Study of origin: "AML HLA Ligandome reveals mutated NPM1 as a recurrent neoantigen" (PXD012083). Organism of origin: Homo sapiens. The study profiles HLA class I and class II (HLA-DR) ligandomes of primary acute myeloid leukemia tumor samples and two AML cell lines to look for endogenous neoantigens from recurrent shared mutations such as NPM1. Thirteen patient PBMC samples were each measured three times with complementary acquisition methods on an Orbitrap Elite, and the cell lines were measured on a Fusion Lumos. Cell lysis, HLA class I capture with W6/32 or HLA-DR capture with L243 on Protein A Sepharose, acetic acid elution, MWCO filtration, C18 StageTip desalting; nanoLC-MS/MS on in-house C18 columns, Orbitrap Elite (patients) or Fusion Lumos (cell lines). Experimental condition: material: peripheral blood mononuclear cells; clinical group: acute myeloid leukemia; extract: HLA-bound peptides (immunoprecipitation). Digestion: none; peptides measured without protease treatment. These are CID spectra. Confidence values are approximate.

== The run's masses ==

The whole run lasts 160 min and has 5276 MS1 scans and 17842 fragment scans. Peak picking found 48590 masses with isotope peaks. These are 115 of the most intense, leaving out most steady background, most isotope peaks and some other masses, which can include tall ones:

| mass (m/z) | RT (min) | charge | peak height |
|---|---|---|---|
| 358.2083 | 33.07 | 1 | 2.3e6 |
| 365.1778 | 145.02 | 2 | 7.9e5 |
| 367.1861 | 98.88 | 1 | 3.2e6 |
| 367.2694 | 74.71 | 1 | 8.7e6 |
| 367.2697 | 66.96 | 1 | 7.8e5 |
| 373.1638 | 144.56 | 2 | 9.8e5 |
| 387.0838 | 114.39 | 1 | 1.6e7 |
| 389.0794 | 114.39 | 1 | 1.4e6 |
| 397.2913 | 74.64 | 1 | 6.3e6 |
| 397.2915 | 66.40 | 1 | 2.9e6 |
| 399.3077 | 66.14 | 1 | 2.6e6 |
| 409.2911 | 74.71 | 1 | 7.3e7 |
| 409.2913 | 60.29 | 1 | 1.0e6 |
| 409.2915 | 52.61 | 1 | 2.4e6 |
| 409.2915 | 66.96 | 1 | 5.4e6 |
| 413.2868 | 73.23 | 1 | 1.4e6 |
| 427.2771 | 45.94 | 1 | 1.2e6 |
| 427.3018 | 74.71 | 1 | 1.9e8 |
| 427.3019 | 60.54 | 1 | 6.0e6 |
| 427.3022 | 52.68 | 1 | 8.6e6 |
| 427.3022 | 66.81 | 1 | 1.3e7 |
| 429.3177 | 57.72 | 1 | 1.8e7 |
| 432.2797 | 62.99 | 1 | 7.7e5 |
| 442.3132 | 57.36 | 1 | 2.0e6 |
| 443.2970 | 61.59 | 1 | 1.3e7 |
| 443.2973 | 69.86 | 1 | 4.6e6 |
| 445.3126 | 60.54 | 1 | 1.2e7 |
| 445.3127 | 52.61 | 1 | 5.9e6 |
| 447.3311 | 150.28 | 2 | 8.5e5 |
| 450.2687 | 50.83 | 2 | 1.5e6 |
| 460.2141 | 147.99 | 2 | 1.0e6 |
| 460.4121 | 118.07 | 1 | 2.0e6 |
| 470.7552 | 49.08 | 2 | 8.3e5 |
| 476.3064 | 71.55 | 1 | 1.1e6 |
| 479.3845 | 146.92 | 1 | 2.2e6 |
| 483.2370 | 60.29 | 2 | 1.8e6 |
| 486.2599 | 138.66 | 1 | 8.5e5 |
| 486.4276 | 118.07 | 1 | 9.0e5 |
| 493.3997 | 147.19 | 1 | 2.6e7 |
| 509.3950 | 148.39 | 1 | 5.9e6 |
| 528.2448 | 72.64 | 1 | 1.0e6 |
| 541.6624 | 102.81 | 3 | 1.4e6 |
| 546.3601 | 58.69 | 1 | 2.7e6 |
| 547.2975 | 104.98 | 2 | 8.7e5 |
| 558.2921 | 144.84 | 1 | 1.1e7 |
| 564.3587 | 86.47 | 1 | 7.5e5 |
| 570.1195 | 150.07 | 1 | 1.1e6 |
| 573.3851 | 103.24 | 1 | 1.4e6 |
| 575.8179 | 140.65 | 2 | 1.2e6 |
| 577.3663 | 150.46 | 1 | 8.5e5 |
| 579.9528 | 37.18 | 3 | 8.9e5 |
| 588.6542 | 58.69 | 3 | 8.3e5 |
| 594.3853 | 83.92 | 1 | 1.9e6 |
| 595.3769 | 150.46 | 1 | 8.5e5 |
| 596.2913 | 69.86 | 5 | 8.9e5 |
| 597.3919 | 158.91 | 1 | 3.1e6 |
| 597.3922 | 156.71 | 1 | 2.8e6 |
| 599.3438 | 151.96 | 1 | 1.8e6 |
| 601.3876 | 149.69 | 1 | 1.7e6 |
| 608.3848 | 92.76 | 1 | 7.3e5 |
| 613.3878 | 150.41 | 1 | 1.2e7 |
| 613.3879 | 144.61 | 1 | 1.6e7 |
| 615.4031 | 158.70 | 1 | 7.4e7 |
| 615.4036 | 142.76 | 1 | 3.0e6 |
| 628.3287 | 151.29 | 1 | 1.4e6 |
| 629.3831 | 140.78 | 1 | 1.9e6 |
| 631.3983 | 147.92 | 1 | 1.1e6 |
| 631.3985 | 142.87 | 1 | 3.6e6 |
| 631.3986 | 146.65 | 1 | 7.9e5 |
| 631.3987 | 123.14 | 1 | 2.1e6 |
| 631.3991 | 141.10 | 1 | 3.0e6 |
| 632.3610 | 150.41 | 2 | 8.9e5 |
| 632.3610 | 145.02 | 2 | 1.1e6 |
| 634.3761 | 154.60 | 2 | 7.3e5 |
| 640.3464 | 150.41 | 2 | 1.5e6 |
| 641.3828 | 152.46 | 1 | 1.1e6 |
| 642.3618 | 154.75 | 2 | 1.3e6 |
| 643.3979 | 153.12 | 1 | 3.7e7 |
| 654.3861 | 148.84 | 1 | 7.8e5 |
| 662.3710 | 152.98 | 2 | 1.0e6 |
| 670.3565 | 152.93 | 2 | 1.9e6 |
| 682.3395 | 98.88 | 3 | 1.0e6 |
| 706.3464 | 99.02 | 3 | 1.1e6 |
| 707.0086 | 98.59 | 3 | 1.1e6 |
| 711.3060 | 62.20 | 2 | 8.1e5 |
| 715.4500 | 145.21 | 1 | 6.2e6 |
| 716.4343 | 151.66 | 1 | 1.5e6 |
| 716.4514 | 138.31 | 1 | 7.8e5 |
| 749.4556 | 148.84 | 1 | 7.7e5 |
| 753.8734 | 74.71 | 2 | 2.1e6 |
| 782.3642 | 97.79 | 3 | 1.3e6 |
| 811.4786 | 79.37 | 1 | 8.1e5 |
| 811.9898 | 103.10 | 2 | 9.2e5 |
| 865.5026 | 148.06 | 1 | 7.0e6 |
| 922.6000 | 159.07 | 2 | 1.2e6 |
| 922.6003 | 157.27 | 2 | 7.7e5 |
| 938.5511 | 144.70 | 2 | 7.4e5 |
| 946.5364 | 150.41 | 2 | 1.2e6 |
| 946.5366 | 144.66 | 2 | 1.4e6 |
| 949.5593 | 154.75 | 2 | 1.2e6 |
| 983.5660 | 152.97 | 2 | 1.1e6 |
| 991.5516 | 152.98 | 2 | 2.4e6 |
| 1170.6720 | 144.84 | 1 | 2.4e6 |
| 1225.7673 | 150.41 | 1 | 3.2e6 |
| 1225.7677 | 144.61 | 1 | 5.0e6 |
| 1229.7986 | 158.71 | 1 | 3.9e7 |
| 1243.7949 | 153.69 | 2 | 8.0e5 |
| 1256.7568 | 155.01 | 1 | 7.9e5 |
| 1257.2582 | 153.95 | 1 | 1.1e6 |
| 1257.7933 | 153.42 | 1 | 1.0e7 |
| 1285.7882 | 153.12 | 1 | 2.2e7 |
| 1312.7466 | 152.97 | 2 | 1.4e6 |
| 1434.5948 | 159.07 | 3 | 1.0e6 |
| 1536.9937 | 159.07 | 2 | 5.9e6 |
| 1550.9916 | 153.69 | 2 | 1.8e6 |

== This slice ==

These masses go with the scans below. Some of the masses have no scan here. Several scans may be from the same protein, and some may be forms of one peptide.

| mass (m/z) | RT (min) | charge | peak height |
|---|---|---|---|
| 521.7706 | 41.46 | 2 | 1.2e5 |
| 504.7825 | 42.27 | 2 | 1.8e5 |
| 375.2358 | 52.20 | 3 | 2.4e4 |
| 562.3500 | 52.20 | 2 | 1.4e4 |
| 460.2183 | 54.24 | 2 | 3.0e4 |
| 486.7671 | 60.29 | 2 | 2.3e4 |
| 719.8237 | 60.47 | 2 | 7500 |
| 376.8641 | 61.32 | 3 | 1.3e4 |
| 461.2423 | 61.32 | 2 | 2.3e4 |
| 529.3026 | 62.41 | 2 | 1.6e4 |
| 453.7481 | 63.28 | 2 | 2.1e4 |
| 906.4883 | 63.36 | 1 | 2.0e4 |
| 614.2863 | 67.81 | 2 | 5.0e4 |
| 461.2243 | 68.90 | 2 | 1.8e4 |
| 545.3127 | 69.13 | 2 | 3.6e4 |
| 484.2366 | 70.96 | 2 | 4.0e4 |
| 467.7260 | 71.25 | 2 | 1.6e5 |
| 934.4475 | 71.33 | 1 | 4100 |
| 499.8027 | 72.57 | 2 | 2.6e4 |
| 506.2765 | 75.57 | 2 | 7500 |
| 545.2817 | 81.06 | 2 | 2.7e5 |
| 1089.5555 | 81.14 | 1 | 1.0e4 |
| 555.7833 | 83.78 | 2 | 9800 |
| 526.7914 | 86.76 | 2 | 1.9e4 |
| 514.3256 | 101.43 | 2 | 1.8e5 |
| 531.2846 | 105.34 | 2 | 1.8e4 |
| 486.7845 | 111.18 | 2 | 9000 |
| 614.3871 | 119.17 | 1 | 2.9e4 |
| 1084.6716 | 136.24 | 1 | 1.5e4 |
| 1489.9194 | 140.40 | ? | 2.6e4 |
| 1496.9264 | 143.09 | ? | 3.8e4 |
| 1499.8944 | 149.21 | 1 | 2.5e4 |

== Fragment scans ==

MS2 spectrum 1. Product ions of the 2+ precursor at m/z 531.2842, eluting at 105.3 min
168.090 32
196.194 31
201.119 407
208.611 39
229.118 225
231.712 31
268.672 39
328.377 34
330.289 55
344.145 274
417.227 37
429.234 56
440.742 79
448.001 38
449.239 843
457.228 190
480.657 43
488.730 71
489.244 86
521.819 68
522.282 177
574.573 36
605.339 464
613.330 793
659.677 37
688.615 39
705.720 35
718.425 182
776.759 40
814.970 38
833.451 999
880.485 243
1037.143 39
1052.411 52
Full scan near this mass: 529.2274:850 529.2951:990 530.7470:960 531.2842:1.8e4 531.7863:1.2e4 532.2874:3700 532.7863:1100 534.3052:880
Ions assigned: 229.118 b2, 344.145 b3, 417.227 y7^2, 429.234 a4, 440.742 b8^2, 449.239 y4, 457.228 b4, 522.282 prec-18^2, 605.339 y5, 613.330 b5, 718.425 y6, 833.451 y7, 880.485 b8
Candidate peptides:
1. DIDIRPGLY	99%

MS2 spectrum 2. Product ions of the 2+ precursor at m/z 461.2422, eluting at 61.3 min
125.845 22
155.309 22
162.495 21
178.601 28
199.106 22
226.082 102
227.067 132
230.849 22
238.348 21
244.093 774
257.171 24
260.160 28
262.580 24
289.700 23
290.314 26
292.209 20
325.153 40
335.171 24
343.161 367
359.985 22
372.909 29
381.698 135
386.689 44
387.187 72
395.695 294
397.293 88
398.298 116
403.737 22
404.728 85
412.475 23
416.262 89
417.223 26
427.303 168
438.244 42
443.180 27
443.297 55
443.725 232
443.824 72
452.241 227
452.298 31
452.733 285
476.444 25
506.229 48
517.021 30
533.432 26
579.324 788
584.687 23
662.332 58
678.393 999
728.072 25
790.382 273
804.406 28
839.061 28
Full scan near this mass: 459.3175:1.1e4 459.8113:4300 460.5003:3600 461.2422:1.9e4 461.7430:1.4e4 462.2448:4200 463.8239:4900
Ions assigned: 226.082 b2-18, 227.067 b2-17, 244.093 b2, 260.160 y3, 325.153 b3-18, 343.161 b3, 386.689 b7-18^2, 387.187 b7-17^2, 395.695 b7^2, 416.262 y4, 452.241 prec-18^2, 452.733 prec-17^2, 506.229 b4, 579.324 y5, 662.332 b5, 678.393 y6, 790.382 b7
Candidate peptides:
1. DQVYRGAL	95%
2. NEVYRQI	5%

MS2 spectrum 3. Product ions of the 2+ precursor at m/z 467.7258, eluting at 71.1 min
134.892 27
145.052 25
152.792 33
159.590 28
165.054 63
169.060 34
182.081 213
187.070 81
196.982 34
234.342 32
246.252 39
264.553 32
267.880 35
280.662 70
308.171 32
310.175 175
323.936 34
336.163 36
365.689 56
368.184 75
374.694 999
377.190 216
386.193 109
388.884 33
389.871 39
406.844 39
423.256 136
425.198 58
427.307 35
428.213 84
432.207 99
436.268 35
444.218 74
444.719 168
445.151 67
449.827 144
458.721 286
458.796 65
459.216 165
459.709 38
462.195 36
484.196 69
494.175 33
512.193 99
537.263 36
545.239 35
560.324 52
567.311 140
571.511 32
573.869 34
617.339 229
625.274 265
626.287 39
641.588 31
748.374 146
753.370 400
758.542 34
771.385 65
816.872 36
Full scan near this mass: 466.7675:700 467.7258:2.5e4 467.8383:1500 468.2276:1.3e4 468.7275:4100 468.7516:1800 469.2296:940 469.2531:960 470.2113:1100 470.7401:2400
Ions assigned: 169.060 b2-18, 182.081 y1, 187.070 b2, 280.662 y4^2, 308.171 internal GHL, 310.175 y2, 368.184 b7-18^2, 374.694 y6^2, 377.190 b7^2, 423.256 y3, 432.207 y7^2, 436.268 internal GHLK, 458.721 prec-18^2, 459.216 prec-17^2, 484.196 a5, 512.193 b5, 560.324 y4, 617.339 y5, 625.274 b6, 748.374 y6, 753.370 b7
Candidate peptides:
1. ADMGHLKY	99%

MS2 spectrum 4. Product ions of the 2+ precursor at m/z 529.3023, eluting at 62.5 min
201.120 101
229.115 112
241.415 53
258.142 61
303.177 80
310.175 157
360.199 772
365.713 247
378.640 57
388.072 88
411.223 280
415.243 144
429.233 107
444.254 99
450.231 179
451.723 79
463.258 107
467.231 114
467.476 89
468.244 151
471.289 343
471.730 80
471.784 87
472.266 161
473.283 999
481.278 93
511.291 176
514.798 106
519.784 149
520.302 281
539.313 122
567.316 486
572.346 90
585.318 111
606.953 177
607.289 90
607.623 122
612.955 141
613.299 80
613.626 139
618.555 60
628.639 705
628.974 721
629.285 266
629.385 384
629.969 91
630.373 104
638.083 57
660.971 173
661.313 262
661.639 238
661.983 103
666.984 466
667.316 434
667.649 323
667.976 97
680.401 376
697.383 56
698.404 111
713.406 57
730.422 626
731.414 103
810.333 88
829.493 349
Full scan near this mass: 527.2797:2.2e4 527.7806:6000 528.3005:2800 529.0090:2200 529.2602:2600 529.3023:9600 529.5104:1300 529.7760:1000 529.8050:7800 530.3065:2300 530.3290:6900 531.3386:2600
Ions assigned: 201.120 a2, 229.115 b2, 258.142 internal VTG, 303.177 y2, 310.175 b3-18, 360.199 y3, 365.713 y7^2, 411.223 b4-18, 415.243 y8^2, 429.233 b4, 468.244 b5-18, 473.283 y4, 520.302 prec-18^2, 567.316 b6-18, 572.346 y5, 585.318 b6, 629.385 y6, 680.401 b7-18, 698.404 b7, 713.406 y7-17, 730.422 y7, 829.493 y8
Candidate peptides:
1. EVVTGVIGQR	99%

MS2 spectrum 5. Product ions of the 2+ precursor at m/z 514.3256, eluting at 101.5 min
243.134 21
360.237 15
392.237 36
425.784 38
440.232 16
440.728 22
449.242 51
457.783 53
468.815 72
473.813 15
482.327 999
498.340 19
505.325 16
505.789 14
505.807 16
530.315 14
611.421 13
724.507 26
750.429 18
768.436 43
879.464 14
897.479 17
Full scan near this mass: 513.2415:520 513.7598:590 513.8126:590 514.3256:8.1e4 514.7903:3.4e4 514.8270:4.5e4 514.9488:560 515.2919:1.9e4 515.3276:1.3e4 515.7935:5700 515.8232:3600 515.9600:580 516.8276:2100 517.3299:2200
Ions assigned: 392.237 b6^2, 482.327 prec-64^2, 498.340 y4, 505.325 prec-18^2, 530.315 b4, 611.421 y5, 724.507 y6
Candidate peptides:
1. M[Oxidation]RLLPRLL	90%

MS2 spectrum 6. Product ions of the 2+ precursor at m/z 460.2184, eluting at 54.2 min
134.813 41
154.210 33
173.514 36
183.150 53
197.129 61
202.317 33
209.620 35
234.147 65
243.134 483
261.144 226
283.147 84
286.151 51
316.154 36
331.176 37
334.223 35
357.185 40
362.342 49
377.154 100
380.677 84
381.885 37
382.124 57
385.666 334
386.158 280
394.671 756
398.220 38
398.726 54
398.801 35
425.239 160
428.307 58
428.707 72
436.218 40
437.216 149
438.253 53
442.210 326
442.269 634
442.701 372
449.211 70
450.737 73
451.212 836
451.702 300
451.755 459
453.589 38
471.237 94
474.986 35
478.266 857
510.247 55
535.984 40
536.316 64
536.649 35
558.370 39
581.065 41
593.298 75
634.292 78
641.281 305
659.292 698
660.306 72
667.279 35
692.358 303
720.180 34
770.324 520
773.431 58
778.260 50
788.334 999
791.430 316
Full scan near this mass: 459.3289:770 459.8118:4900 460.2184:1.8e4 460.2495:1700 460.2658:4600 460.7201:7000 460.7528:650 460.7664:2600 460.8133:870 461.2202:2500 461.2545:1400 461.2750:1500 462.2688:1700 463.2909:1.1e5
Ions assigned: 243.134 y2-18, 261.144 y2, 286.151 b2, 357.185 b3, 385.666 b7-18^2, 386.158 b7-17^2, 394.671 b7^2, 449.211 y4, 451.212 prec-18^2, 451.702 prec-17^2, 471.237 b4, 510.247 b5-18, 634.292 y6, 641.281 b6-18, 659.292 b6, 770.324 b7-18, 788.334 b7
Candidate peptides:
1. ERANGMEL	99%
Likely interfering peptide: KVVDPFSK [z=2] - 234.147 y2, 442.269 b4, 478.266 y4, 692.358 y6, 791.430 y7

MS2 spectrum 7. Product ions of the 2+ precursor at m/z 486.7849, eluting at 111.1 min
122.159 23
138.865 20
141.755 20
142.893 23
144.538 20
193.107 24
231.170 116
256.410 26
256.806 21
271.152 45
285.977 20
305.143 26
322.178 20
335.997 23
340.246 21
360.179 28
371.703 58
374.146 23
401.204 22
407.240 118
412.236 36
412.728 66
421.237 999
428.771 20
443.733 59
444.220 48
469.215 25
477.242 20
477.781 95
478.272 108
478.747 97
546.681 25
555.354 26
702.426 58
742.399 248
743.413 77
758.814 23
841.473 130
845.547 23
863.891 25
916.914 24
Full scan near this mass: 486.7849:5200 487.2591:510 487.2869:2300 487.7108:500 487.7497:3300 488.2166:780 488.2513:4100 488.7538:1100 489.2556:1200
Ions assigned: 231.170 y2, 271.152 b2, 371.703 b7^2, 412.236 b8-18^2, 412.728 b8-17^2, 421.237 b8^2, 477.781 prec-18^2, 478.272 prec-17^2, 555.354 y6, 702.426 y7, 742.399 b7, 841.473 b8
Candidate peptides:
1. NRFGPGLVI	90%

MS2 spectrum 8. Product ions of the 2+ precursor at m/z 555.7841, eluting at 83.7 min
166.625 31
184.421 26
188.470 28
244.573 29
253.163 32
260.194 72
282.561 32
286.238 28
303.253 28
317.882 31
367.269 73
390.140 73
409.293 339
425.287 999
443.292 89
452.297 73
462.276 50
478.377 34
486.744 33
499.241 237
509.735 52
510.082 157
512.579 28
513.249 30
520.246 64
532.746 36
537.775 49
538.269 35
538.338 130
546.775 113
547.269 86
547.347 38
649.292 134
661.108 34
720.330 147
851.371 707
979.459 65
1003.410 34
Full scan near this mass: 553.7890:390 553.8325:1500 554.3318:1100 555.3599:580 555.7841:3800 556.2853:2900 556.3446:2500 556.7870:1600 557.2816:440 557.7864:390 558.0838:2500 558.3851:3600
Ions assigned: 260.194 y2, 462.276 y4, 520.246 b4, 546.775 prec-18^2, 547.269 prec-17^2, 649.292 b5, 720.330 b6, 851.371 b7, 979.459 b8
Candidate peptides:
1. SRFEEAMKL	99%

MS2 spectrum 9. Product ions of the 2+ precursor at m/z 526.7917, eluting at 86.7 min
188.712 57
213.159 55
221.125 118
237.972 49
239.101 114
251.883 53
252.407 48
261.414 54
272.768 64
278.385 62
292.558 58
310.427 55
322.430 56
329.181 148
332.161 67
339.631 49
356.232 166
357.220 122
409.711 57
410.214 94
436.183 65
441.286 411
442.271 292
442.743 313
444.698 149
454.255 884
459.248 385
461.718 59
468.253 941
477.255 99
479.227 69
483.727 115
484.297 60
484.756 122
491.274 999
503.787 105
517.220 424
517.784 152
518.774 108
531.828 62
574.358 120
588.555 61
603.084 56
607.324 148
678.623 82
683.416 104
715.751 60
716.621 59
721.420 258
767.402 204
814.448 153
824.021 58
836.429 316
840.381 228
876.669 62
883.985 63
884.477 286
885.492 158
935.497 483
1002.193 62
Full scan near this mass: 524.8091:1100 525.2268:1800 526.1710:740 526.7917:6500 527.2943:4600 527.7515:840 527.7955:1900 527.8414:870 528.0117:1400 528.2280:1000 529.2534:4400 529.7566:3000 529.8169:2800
Ions assigned: 329.181 internal GTAV, 332.161 b3, 409.711 b8-18^2, 442.743 y8^2, 459.248 b9-18^2, 468.253 b9^2, 479.227 b4, 491.274 y9^2, 517.784 prec-18^2, 574.358 y6, 607.324 b5, 721.420 y7, 836.429 b8, 884.477 y8, 935.497 b9
Candidate peptides:
1. APYFKGTAVV	99%

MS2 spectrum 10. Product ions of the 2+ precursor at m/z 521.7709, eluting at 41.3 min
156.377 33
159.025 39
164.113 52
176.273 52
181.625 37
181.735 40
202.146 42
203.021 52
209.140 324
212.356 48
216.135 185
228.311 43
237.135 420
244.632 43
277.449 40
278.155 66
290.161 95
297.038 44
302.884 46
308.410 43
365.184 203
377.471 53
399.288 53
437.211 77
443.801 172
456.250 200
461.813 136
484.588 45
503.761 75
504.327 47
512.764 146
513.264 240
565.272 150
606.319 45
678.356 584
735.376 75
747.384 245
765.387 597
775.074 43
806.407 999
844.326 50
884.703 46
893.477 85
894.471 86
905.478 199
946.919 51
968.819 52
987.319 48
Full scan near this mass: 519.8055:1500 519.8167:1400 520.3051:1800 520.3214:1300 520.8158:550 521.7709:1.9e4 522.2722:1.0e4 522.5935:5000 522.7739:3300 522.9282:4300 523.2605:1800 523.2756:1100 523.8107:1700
Ions assigned: 209.140 a2, 216.135 internal SK, 237.135 b2, 278.155 y2, 290.161 b3-18, 365.184 y3, 437.211 b4, 512.764 prec-18^2, 513.264 prec-17^2, 565.272 b5, 606.319 y5, 678.356 b6, 735.376 y6, 747.384 b7-18, 765.387 b7, 806.407 y7, 893.477 b8, 905.478 y8
Candidate peptides:
1. HVAEQISKM	99%

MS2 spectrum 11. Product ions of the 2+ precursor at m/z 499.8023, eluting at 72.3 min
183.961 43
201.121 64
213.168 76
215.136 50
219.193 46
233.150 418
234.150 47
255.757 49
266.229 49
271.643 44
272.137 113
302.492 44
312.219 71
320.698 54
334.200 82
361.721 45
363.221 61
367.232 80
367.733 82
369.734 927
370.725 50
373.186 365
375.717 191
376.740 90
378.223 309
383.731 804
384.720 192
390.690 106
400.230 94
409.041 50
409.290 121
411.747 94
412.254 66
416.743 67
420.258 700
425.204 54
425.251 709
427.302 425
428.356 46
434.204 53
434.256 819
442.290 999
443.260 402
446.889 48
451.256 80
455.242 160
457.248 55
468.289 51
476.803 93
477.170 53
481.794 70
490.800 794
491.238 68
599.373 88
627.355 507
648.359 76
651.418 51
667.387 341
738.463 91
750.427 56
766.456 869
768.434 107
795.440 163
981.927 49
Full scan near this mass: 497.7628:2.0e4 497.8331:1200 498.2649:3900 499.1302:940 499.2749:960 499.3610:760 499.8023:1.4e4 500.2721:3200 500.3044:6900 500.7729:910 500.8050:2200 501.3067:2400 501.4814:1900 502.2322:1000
Ions assigned: 201.121 internal VT, 215.136 y2-18, 233.150 y2, 272.137 b2, 334.200 b6^2, 367.232 internal GPLV, 383.731 b7^2, 400.230 b3, 425.251 b8-18^2, 434.256 b8^2, 442.290 y8^2, 457.248 b4, 490.800 prec-18^2, 599.373 y6, 667.387 b6, 738.463 a7, 766.456 b7
Candidate peptides:
1. DRKGPLVTL	99%

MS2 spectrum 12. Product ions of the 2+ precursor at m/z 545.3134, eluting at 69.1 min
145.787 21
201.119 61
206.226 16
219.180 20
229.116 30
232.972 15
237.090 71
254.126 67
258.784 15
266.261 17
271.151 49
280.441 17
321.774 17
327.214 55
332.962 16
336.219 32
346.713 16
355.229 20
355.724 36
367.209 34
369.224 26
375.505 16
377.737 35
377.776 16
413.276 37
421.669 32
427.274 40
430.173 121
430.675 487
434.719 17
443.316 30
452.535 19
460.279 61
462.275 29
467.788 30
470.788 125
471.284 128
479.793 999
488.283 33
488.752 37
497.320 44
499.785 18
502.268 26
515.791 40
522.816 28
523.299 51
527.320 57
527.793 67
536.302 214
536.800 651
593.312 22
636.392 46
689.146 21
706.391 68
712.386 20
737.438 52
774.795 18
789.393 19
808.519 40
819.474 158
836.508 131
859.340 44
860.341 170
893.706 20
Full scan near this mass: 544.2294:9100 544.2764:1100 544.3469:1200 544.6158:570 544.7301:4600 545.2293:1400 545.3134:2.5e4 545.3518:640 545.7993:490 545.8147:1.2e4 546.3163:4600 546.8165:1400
Ions assigned: 237.090 y2, 254.126 b2-17, 271.151 b2, 327.214 b5^2, 367.209 b3-17, 369.224 b6-17^2, 377.737 b6^2, 427.274 b7^2, 462.275 b8-17^2, 470.788 b8^2, 497.320 b4, 536.302 prec-18^2, 536.800 prec-17^2, 593.312 y5, 636.392 b5-17, 706.391 y6, 737.438 b6-17, 819.474 y7, 836.508 b7-17
Candidate peptides:
1. NRLLRTVSM	99%

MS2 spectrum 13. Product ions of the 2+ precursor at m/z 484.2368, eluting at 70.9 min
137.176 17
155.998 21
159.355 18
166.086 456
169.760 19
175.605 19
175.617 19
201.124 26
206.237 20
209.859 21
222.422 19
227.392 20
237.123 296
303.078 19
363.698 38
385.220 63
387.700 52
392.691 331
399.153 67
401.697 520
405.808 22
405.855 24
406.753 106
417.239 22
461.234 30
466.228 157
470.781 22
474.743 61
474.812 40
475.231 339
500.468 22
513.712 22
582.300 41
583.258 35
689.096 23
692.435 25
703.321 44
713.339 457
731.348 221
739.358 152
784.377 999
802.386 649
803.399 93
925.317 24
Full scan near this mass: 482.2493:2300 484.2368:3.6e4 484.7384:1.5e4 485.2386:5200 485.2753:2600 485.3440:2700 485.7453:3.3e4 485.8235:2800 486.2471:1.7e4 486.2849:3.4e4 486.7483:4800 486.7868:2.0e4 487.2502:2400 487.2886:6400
Ions assigned: 166.086 y1, 201.124 a2, 237.123 y2, 385.220 b3, 392.691 b8-18^2, 401.697 b8^2, 475.231 prec-18^2, 582.300 b6-18, 583.258 y6, 713.339 b7-18, 731.348 b7, 739.358 y7, 784.377 b8-18, 802.386 b8
Candidate peptides:
1. EVRTGGMAF	99%

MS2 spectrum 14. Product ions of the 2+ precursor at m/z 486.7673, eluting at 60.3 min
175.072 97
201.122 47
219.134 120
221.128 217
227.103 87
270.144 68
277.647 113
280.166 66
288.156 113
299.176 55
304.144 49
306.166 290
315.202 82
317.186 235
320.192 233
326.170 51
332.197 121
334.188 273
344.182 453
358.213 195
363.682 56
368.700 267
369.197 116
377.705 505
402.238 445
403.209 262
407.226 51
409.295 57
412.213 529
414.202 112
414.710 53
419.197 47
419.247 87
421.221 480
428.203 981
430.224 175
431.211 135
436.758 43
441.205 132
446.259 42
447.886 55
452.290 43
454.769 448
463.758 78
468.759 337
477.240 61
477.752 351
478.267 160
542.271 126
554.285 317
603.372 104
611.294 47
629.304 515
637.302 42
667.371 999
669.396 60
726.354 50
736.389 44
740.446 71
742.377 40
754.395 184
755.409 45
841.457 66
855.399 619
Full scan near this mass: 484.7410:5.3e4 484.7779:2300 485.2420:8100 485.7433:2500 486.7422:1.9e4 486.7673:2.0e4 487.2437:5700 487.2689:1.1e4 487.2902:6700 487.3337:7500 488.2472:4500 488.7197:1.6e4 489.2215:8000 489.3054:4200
Ions assigned: 201.122 y2-18, 219.134 y2, 277.647 b4^2, 288.156 y3-18, 304.144 b2, 306.166 y3, 334.188 b5^2, 368.700 b6-18^2, 377.705 b6^2, 412.213 b7-18^2, 419.247 y4, 421.221 b7^2, 441.205 b3, 454.769 prec-64^2, 554.285 b4, 603.372 b5-64, 667.371 b5, 669.396 y6, 736.389 b6-18, 754.395 b6
Candidate peptides:
1. M[Oxidation]RHLISSL	99%
Likely interfering peptide: FASHVSPEV [z=2] - 344.182 y3, 431.211 y4, 542.271 b5, 629.304 b6, 726.354 b7, 855.399 b8

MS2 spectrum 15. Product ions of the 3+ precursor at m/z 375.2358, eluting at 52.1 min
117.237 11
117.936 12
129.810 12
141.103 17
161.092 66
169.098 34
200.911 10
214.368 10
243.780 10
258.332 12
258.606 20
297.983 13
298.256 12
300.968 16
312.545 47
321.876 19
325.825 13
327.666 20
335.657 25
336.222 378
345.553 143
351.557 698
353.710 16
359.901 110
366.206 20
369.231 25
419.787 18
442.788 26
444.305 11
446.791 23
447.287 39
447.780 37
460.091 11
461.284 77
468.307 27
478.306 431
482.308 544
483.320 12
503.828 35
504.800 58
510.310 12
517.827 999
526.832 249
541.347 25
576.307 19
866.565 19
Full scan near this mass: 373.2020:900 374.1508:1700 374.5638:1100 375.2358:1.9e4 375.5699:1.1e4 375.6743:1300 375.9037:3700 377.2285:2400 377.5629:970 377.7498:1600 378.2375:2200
Ions assigned: 141.103 a2, 161.092 y2, 169.098 b2, 336.222 y7^2, 351.557 y11^3, 442.788 y9^2, 478.306 y10^2, 482.308 b10^2, 517.827 b11^2, 526.832 y11^2
Candidate peptides:
1. APAGRKVGLIAA	99%

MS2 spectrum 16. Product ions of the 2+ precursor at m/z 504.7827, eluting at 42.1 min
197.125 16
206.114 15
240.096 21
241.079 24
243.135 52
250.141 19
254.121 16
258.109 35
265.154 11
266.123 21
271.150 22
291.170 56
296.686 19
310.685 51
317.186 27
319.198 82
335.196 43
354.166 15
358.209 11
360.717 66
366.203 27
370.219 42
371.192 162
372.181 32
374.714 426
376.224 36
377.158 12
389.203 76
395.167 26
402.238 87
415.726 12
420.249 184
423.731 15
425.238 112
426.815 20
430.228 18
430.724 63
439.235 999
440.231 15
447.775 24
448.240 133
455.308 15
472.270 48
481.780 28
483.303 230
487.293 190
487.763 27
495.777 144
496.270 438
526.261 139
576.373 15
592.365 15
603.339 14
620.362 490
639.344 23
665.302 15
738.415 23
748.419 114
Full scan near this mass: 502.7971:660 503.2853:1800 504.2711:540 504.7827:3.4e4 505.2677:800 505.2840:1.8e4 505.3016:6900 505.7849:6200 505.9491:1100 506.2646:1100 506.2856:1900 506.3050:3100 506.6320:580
Ions assigned: 240.096 internal QE-18, 243.135 y2-18, 254.121 b2-17, 258.109 internal QE, 266.123 internal HQ, 271.150 b2, 310.685 b5^2, 366.203 b6-17^2, 370.219 b3, 371.192 y3-18, 374.714 b6^2, 377.158 internal HQE-18, 389.203 y3, 395.167 internal HQE, 430.228 b7-18^2, 430.724 b7-17^2, 439.235 b7^2, 455.308 a4, 483.303 b4, 495.777 prec-18^2, 496.270 prec-17^2, 526.261 y4, 592.365 a5, 603.339 b5-17, 620.362 b5, 639.344 y5, 738.415 y6, 748.419 b6
Candidate peptides:
1. NRVLHQEL	99%

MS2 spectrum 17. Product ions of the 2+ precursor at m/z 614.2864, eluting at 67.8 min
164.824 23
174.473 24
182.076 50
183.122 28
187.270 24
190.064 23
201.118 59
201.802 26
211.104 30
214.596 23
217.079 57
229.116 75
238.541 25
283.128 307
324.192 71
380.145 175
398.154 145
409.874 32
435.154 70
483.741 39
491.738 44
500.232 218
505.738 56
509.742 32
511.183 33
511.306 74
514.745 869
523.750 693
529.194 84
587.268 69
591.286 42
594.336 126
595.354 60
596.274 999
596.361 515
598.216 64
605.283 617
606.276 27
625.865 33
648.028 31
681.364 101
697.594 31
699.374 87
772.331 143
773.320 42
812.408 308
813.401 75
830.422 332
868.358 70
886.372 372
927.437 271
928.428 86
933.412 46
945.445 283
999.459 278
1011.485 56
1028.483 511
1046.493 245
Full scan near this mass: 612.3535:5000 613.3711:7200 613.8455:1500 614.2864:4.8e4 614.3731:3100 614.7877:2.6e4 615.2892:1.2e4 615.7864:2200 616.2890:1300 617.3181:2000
Ions assigned: 211.104 b2-18, 229.116 b2, 283.128 y2, 324.192 b3-18, 380.145 y3-18, 398.154 y3, 435.154 internal SMDT, 500.232 y8^2, 511.183 y4-18, 514.745 b9-18^2, 523.750 b9^2, 529.194 y4, 594.336 b5-18, 598.216 y5-18, 605.283 prec-18^2, 681.364 b6-18, 699.374 b6, 772.331 y6, 812.408 b7-18, 813.401 b7-17, 830.422 b7, 868.358 y7-18, 886.372 y7, 927.437 b8-18, 928.428 b8-17, 945.445 b8, 999.459 y8, 1028.483 b9-18, 1046.493 b9
Candidate peptides:
1. EVINRSMDTY	99%

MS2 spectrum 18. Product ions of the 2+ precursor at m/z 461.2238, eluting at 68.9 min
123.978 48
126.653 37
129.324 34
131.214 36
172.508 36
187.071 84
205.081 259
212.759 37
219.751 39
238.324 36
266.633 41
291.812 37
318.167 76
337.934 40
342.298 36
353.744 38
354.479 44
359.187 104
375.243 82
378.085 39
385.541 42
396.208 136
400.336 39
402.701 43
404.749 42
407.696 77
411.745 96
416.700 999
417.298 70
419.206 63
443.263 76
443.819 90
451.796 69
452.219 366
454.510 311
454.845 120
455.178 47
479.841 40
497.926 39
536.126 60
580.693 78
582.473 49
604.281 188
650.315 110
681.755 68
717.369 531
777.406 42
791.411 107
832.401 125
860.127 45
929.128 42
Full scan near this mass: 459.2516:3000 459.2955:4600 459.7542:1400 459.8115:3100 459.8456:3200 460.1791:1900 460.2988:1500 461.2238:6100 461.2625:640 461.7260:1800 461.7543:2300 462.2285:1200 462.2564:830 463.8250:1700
Ions assigned: 187.071 y2-18, 205.081 y2, 318.167 y3, 359.187 b7^2, 407.696 b8-18^2, 416.700 b8^2, 419.206 b3, 452.219 prec-18^2, 604.281 b6, 650.315 y7, 717.369 b7, 832.401 b8
Candidate peptides:
1. DRFGGALDA	99%

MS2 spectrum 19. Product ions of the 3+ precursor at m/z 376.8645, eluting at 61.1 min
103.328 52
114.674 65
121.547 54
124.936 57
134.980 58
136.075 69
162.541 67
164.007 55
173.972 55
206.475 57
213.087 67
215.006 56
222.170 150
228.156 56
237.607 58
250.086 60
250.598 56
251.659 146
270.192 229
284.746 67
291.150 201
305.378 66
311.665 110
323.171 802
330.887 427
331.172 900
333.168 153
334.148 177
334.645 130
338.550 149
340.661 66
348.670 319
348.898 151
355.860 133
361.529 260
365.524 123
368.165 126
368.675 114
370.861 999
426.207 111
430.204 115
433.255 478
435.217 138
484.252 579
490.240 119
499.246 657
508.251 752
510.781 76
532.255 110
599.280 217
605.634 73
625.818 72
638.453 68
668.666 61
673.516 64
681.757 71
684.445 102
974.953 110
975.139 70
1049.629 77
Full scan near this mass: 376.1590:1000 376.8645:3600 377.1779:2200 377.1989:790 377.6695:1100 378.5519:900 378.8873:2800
Ions assigned: 136.075 imm Y, 213.087 internal PD, 270.192 b2, 323.171 b5^2, 348.670 y6^2, 370.861 prec-18^3, 426.207 b7-18^2, 430.204 y7^2, 433.255 b3, 435.217 b7^2, 484.252 y4, 490.240 b8-18^2, 499.246 b8^2, 508.251 y8^2, 532.255 internal RYPD, 599.280 y5
Candidate peptides:
1. IRYPDSHQL	99%

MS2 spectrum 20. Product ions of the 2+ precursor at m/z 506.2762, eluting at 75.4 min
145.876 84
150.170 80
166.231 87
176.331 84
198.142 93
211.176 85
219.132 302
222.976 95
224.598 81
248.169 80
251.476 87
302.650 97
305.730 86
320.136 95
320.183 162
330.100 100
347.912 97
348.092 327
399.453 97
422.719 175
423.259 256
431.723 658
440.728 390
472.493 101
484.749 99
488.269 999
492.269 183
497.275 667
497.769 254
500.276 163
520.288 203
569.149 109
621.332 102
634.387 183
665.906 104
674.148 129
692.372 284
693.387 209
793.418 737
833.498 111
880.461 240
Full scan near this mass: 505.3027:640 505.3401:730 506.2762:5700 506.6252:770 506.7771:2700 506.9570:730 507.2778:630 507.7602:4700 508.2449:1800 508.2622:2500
Ions assigned: 219.132 y2, 320.183 y3, 431.723 b8-18^2, 440.728 b8^2, 492.269 y5, 497.275 prec-18^2, 497.769 prec-17^2, 520.288 b4, 621.332 b5, 692.372 b6, 793.418 b7, 880.461 b8
Candidate peptides:
1. SRLYTATSL	99%

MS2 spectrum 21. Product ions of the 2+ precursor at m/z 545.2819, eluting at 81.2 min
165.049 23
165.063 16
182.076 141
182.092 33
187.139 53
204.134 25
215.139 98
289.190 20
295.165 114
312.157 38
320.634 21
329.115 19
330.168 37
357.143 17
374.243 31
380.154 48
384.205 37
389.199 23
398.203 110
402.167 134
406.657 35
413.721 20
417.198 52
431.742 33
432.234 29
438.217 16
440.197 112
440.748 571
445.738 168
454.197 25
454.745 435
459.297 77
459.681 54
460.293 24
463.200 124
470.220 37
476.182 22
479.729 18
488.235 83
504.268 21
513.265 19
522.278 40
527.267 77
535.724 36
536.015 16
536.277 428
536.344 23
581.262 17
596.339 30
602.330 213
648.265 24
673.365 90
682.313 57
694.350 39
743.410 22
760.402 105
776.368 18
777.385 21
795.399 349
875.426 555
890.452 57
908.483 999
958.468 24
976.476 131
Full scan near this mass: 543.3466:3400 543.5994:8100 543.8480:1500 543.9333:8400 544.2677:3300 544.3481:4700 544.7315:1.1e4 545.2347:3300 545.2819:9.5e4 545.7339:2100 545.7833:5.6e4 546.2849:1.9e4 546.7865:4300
Ions assigned: 215.139 b2, 295.165 y2, 312.157 b3-18, 330.168 b3, 389.199 b8-18^2, 398.203 b8^2, 417.198 b4, 438.217 y8^2, 445.738 b9-18^2, 454.745 b9^2, 470.220 b5-18, 488.235 b5, 536.277 prec-18^2, 602.330 y5, 673.365 y6, 682.313 b7, 760.402 y7, 777.385 b8-18, 795.399 b8, 875.426 y8, 908.483 b9, 958.468 y9-18, 976.476 y9
Candidate peptides:
1. ITDSAGHILY	99%

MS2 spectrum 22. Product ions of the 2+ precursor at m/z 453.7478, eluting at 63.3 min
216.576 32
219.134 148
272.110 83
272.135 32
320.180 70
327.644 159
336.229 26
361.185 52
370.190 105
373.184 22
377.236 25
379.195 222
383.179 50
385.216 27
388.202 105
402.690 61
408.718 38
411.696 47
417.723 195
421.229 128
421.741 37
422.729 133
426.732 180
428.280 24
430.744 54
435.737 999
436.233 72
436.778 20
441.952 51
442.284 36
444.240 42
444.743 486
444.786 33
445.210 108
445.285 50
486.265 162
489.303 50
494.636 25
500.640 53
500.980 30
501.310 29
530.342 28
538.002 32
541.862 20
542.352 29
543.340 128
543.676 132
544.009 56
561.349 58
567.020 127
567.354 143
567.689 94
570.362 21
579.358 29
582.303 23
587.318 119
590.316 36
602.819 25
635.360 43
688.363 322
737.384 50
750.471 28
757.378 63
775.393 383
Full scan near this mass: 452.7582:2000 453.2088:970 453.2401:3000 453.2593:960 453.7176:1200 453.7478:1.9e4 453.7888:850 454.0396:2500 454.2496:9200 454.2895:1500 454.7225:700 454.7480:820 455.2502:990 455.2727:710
Ions assigned: 219.134 y2, 272.135 b2, 320.180 y3, 379.195 b7-18^2, 385.216 b3, 388.202 b7^2, 421.229 y4, 444.743 prec-18^2, 486.265 b4, 587.318 b5, 635.360 y6, 688.363 b6, 757.378 b7-18, 775.393 b7
Candidate peptides:
1. DRLTTTSL	99%

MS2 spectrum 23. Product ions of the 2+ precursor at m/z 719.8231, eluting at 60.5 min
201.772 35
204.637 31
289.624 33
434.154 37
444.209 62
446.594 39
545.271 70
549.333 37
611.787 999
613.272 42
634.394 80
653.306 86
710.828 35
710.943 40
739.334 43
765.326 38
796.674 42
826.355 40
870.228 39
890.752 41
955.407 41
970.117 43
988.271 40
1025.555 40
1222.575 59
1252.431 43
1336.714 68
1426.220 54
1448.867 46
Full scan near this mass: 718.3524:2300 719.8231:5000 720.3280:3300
Ions assigned: 444.209 y4, 611.787 y12^2, 613.272 b6, 653.306 b13^2, 710.828 prec-18^2, 739.334 y7, 826.355 y8, 955.407 y9, 1222.575 y12
Candidate peptides:
1. SEPGLESASHPNVD	90%

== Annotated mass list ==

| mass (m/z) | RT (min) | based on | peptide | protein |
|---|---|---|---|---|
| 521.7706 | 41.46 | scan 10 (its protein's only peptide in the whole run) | HVAEQISKM | PLCB2 (rests on one peptide) |
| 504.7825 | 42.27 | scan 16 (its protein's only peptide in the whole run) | NRVLHQEL | AMOTL1 (rests on one peptide) |
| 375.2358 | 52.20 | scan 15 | APAGRKVGLIAA | RPL8 |
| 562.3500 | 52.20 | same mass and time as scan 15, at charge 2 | APAGRKVGLIAA | RPL8 |
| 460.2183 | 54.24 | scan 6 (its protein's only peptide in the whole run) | ERANGMEL | TRA2A (or a close relative) (rests on one peptide) |
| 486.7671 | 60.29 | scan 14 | M[Oxidation]RHLISSL | RNF40 (or a close relative) |
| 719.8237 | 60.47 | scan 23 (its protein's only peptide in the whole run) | SEPGLESASHPNVD | DIDO1 (rests on one peptide) |
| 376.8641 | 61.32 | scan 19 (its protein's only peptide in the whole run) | IRYPDSHQL | G3BP2 (rests on one peptide) |
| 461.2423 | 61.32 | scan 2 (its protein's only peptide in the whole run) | DQVYRGAL | MX1 (rests on one peptide) |
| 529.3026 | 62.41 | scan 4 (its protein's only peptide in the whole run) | EVVTGVIGQR | GUCY1B1 (rests on one peptide) |
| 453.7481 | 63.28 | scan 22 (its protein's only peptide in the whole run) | DRLTTTSL | TOP1MT (rests on one peptide) |
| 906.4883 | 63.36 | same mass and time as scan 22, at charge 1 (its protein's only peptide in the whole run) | DRLTTTSL | TOP1MT (rests on one peptide) |
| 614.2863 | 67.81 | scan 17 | EVINRSMDTY | CAMLG |
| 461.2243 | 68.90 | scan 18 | DRFGGALDA | ACLY |
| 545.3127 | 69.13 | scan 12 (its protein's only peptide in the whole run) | NRLLRTVSM | FAR2 (rests on one peptide) |
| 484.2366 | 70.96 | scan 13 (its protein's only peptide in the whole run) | EVRTGGMAF | FASN (rests on one peptide) |
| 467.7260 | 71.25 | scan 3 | ADMGHLKY | PCNA |
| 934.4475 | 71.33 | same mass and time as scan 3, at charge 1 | ADMGHLKY | PCNA |
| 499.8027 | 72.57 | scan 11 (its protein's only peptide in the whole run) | DRKGPLVTL | RPUSD3 (rests on one peptide) |
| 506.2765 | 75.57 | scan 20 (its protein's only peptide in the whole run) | SRLYTATSL | ABHD2 (rests on one peptide) |
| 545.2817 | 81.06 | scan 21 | ITDSAGHILY | TMED10 |
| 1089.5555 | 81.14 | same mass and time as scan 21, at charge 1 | ITDSAGHILY | TMED10 |
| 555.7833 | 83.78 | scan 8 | SRFEEAMKL | CAMLG |
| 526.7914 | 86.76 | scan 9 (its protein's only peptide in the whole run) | APYFKGTAVV | PRDX3 (rests on one peptide) |
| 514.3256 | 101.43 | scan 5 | M[Oxidation]RLLPRLL | SSR1 |
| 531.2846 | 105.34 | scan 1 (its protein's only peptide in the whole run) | DIDIRPGLY | ACTL6A (or a close relative) (rests on one peptide) |
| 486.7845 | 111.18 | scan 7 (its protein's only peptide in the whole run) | NRFGPGLVI | CDIN1 (rests on one peptide) |
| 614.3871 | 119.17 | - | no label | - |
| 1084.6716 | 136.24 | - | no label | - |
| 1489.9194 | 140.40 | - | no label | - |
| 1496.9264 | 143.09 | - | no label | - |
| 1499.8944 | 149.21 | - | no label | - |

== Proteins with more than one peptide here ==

- Scans 8 and 17: 2 peptides of Guided entry of tail-anchored proteins factor CAMLG (CAMLG, P49069). These scans cover residues 157-165 and 255-264 of its 296 residues.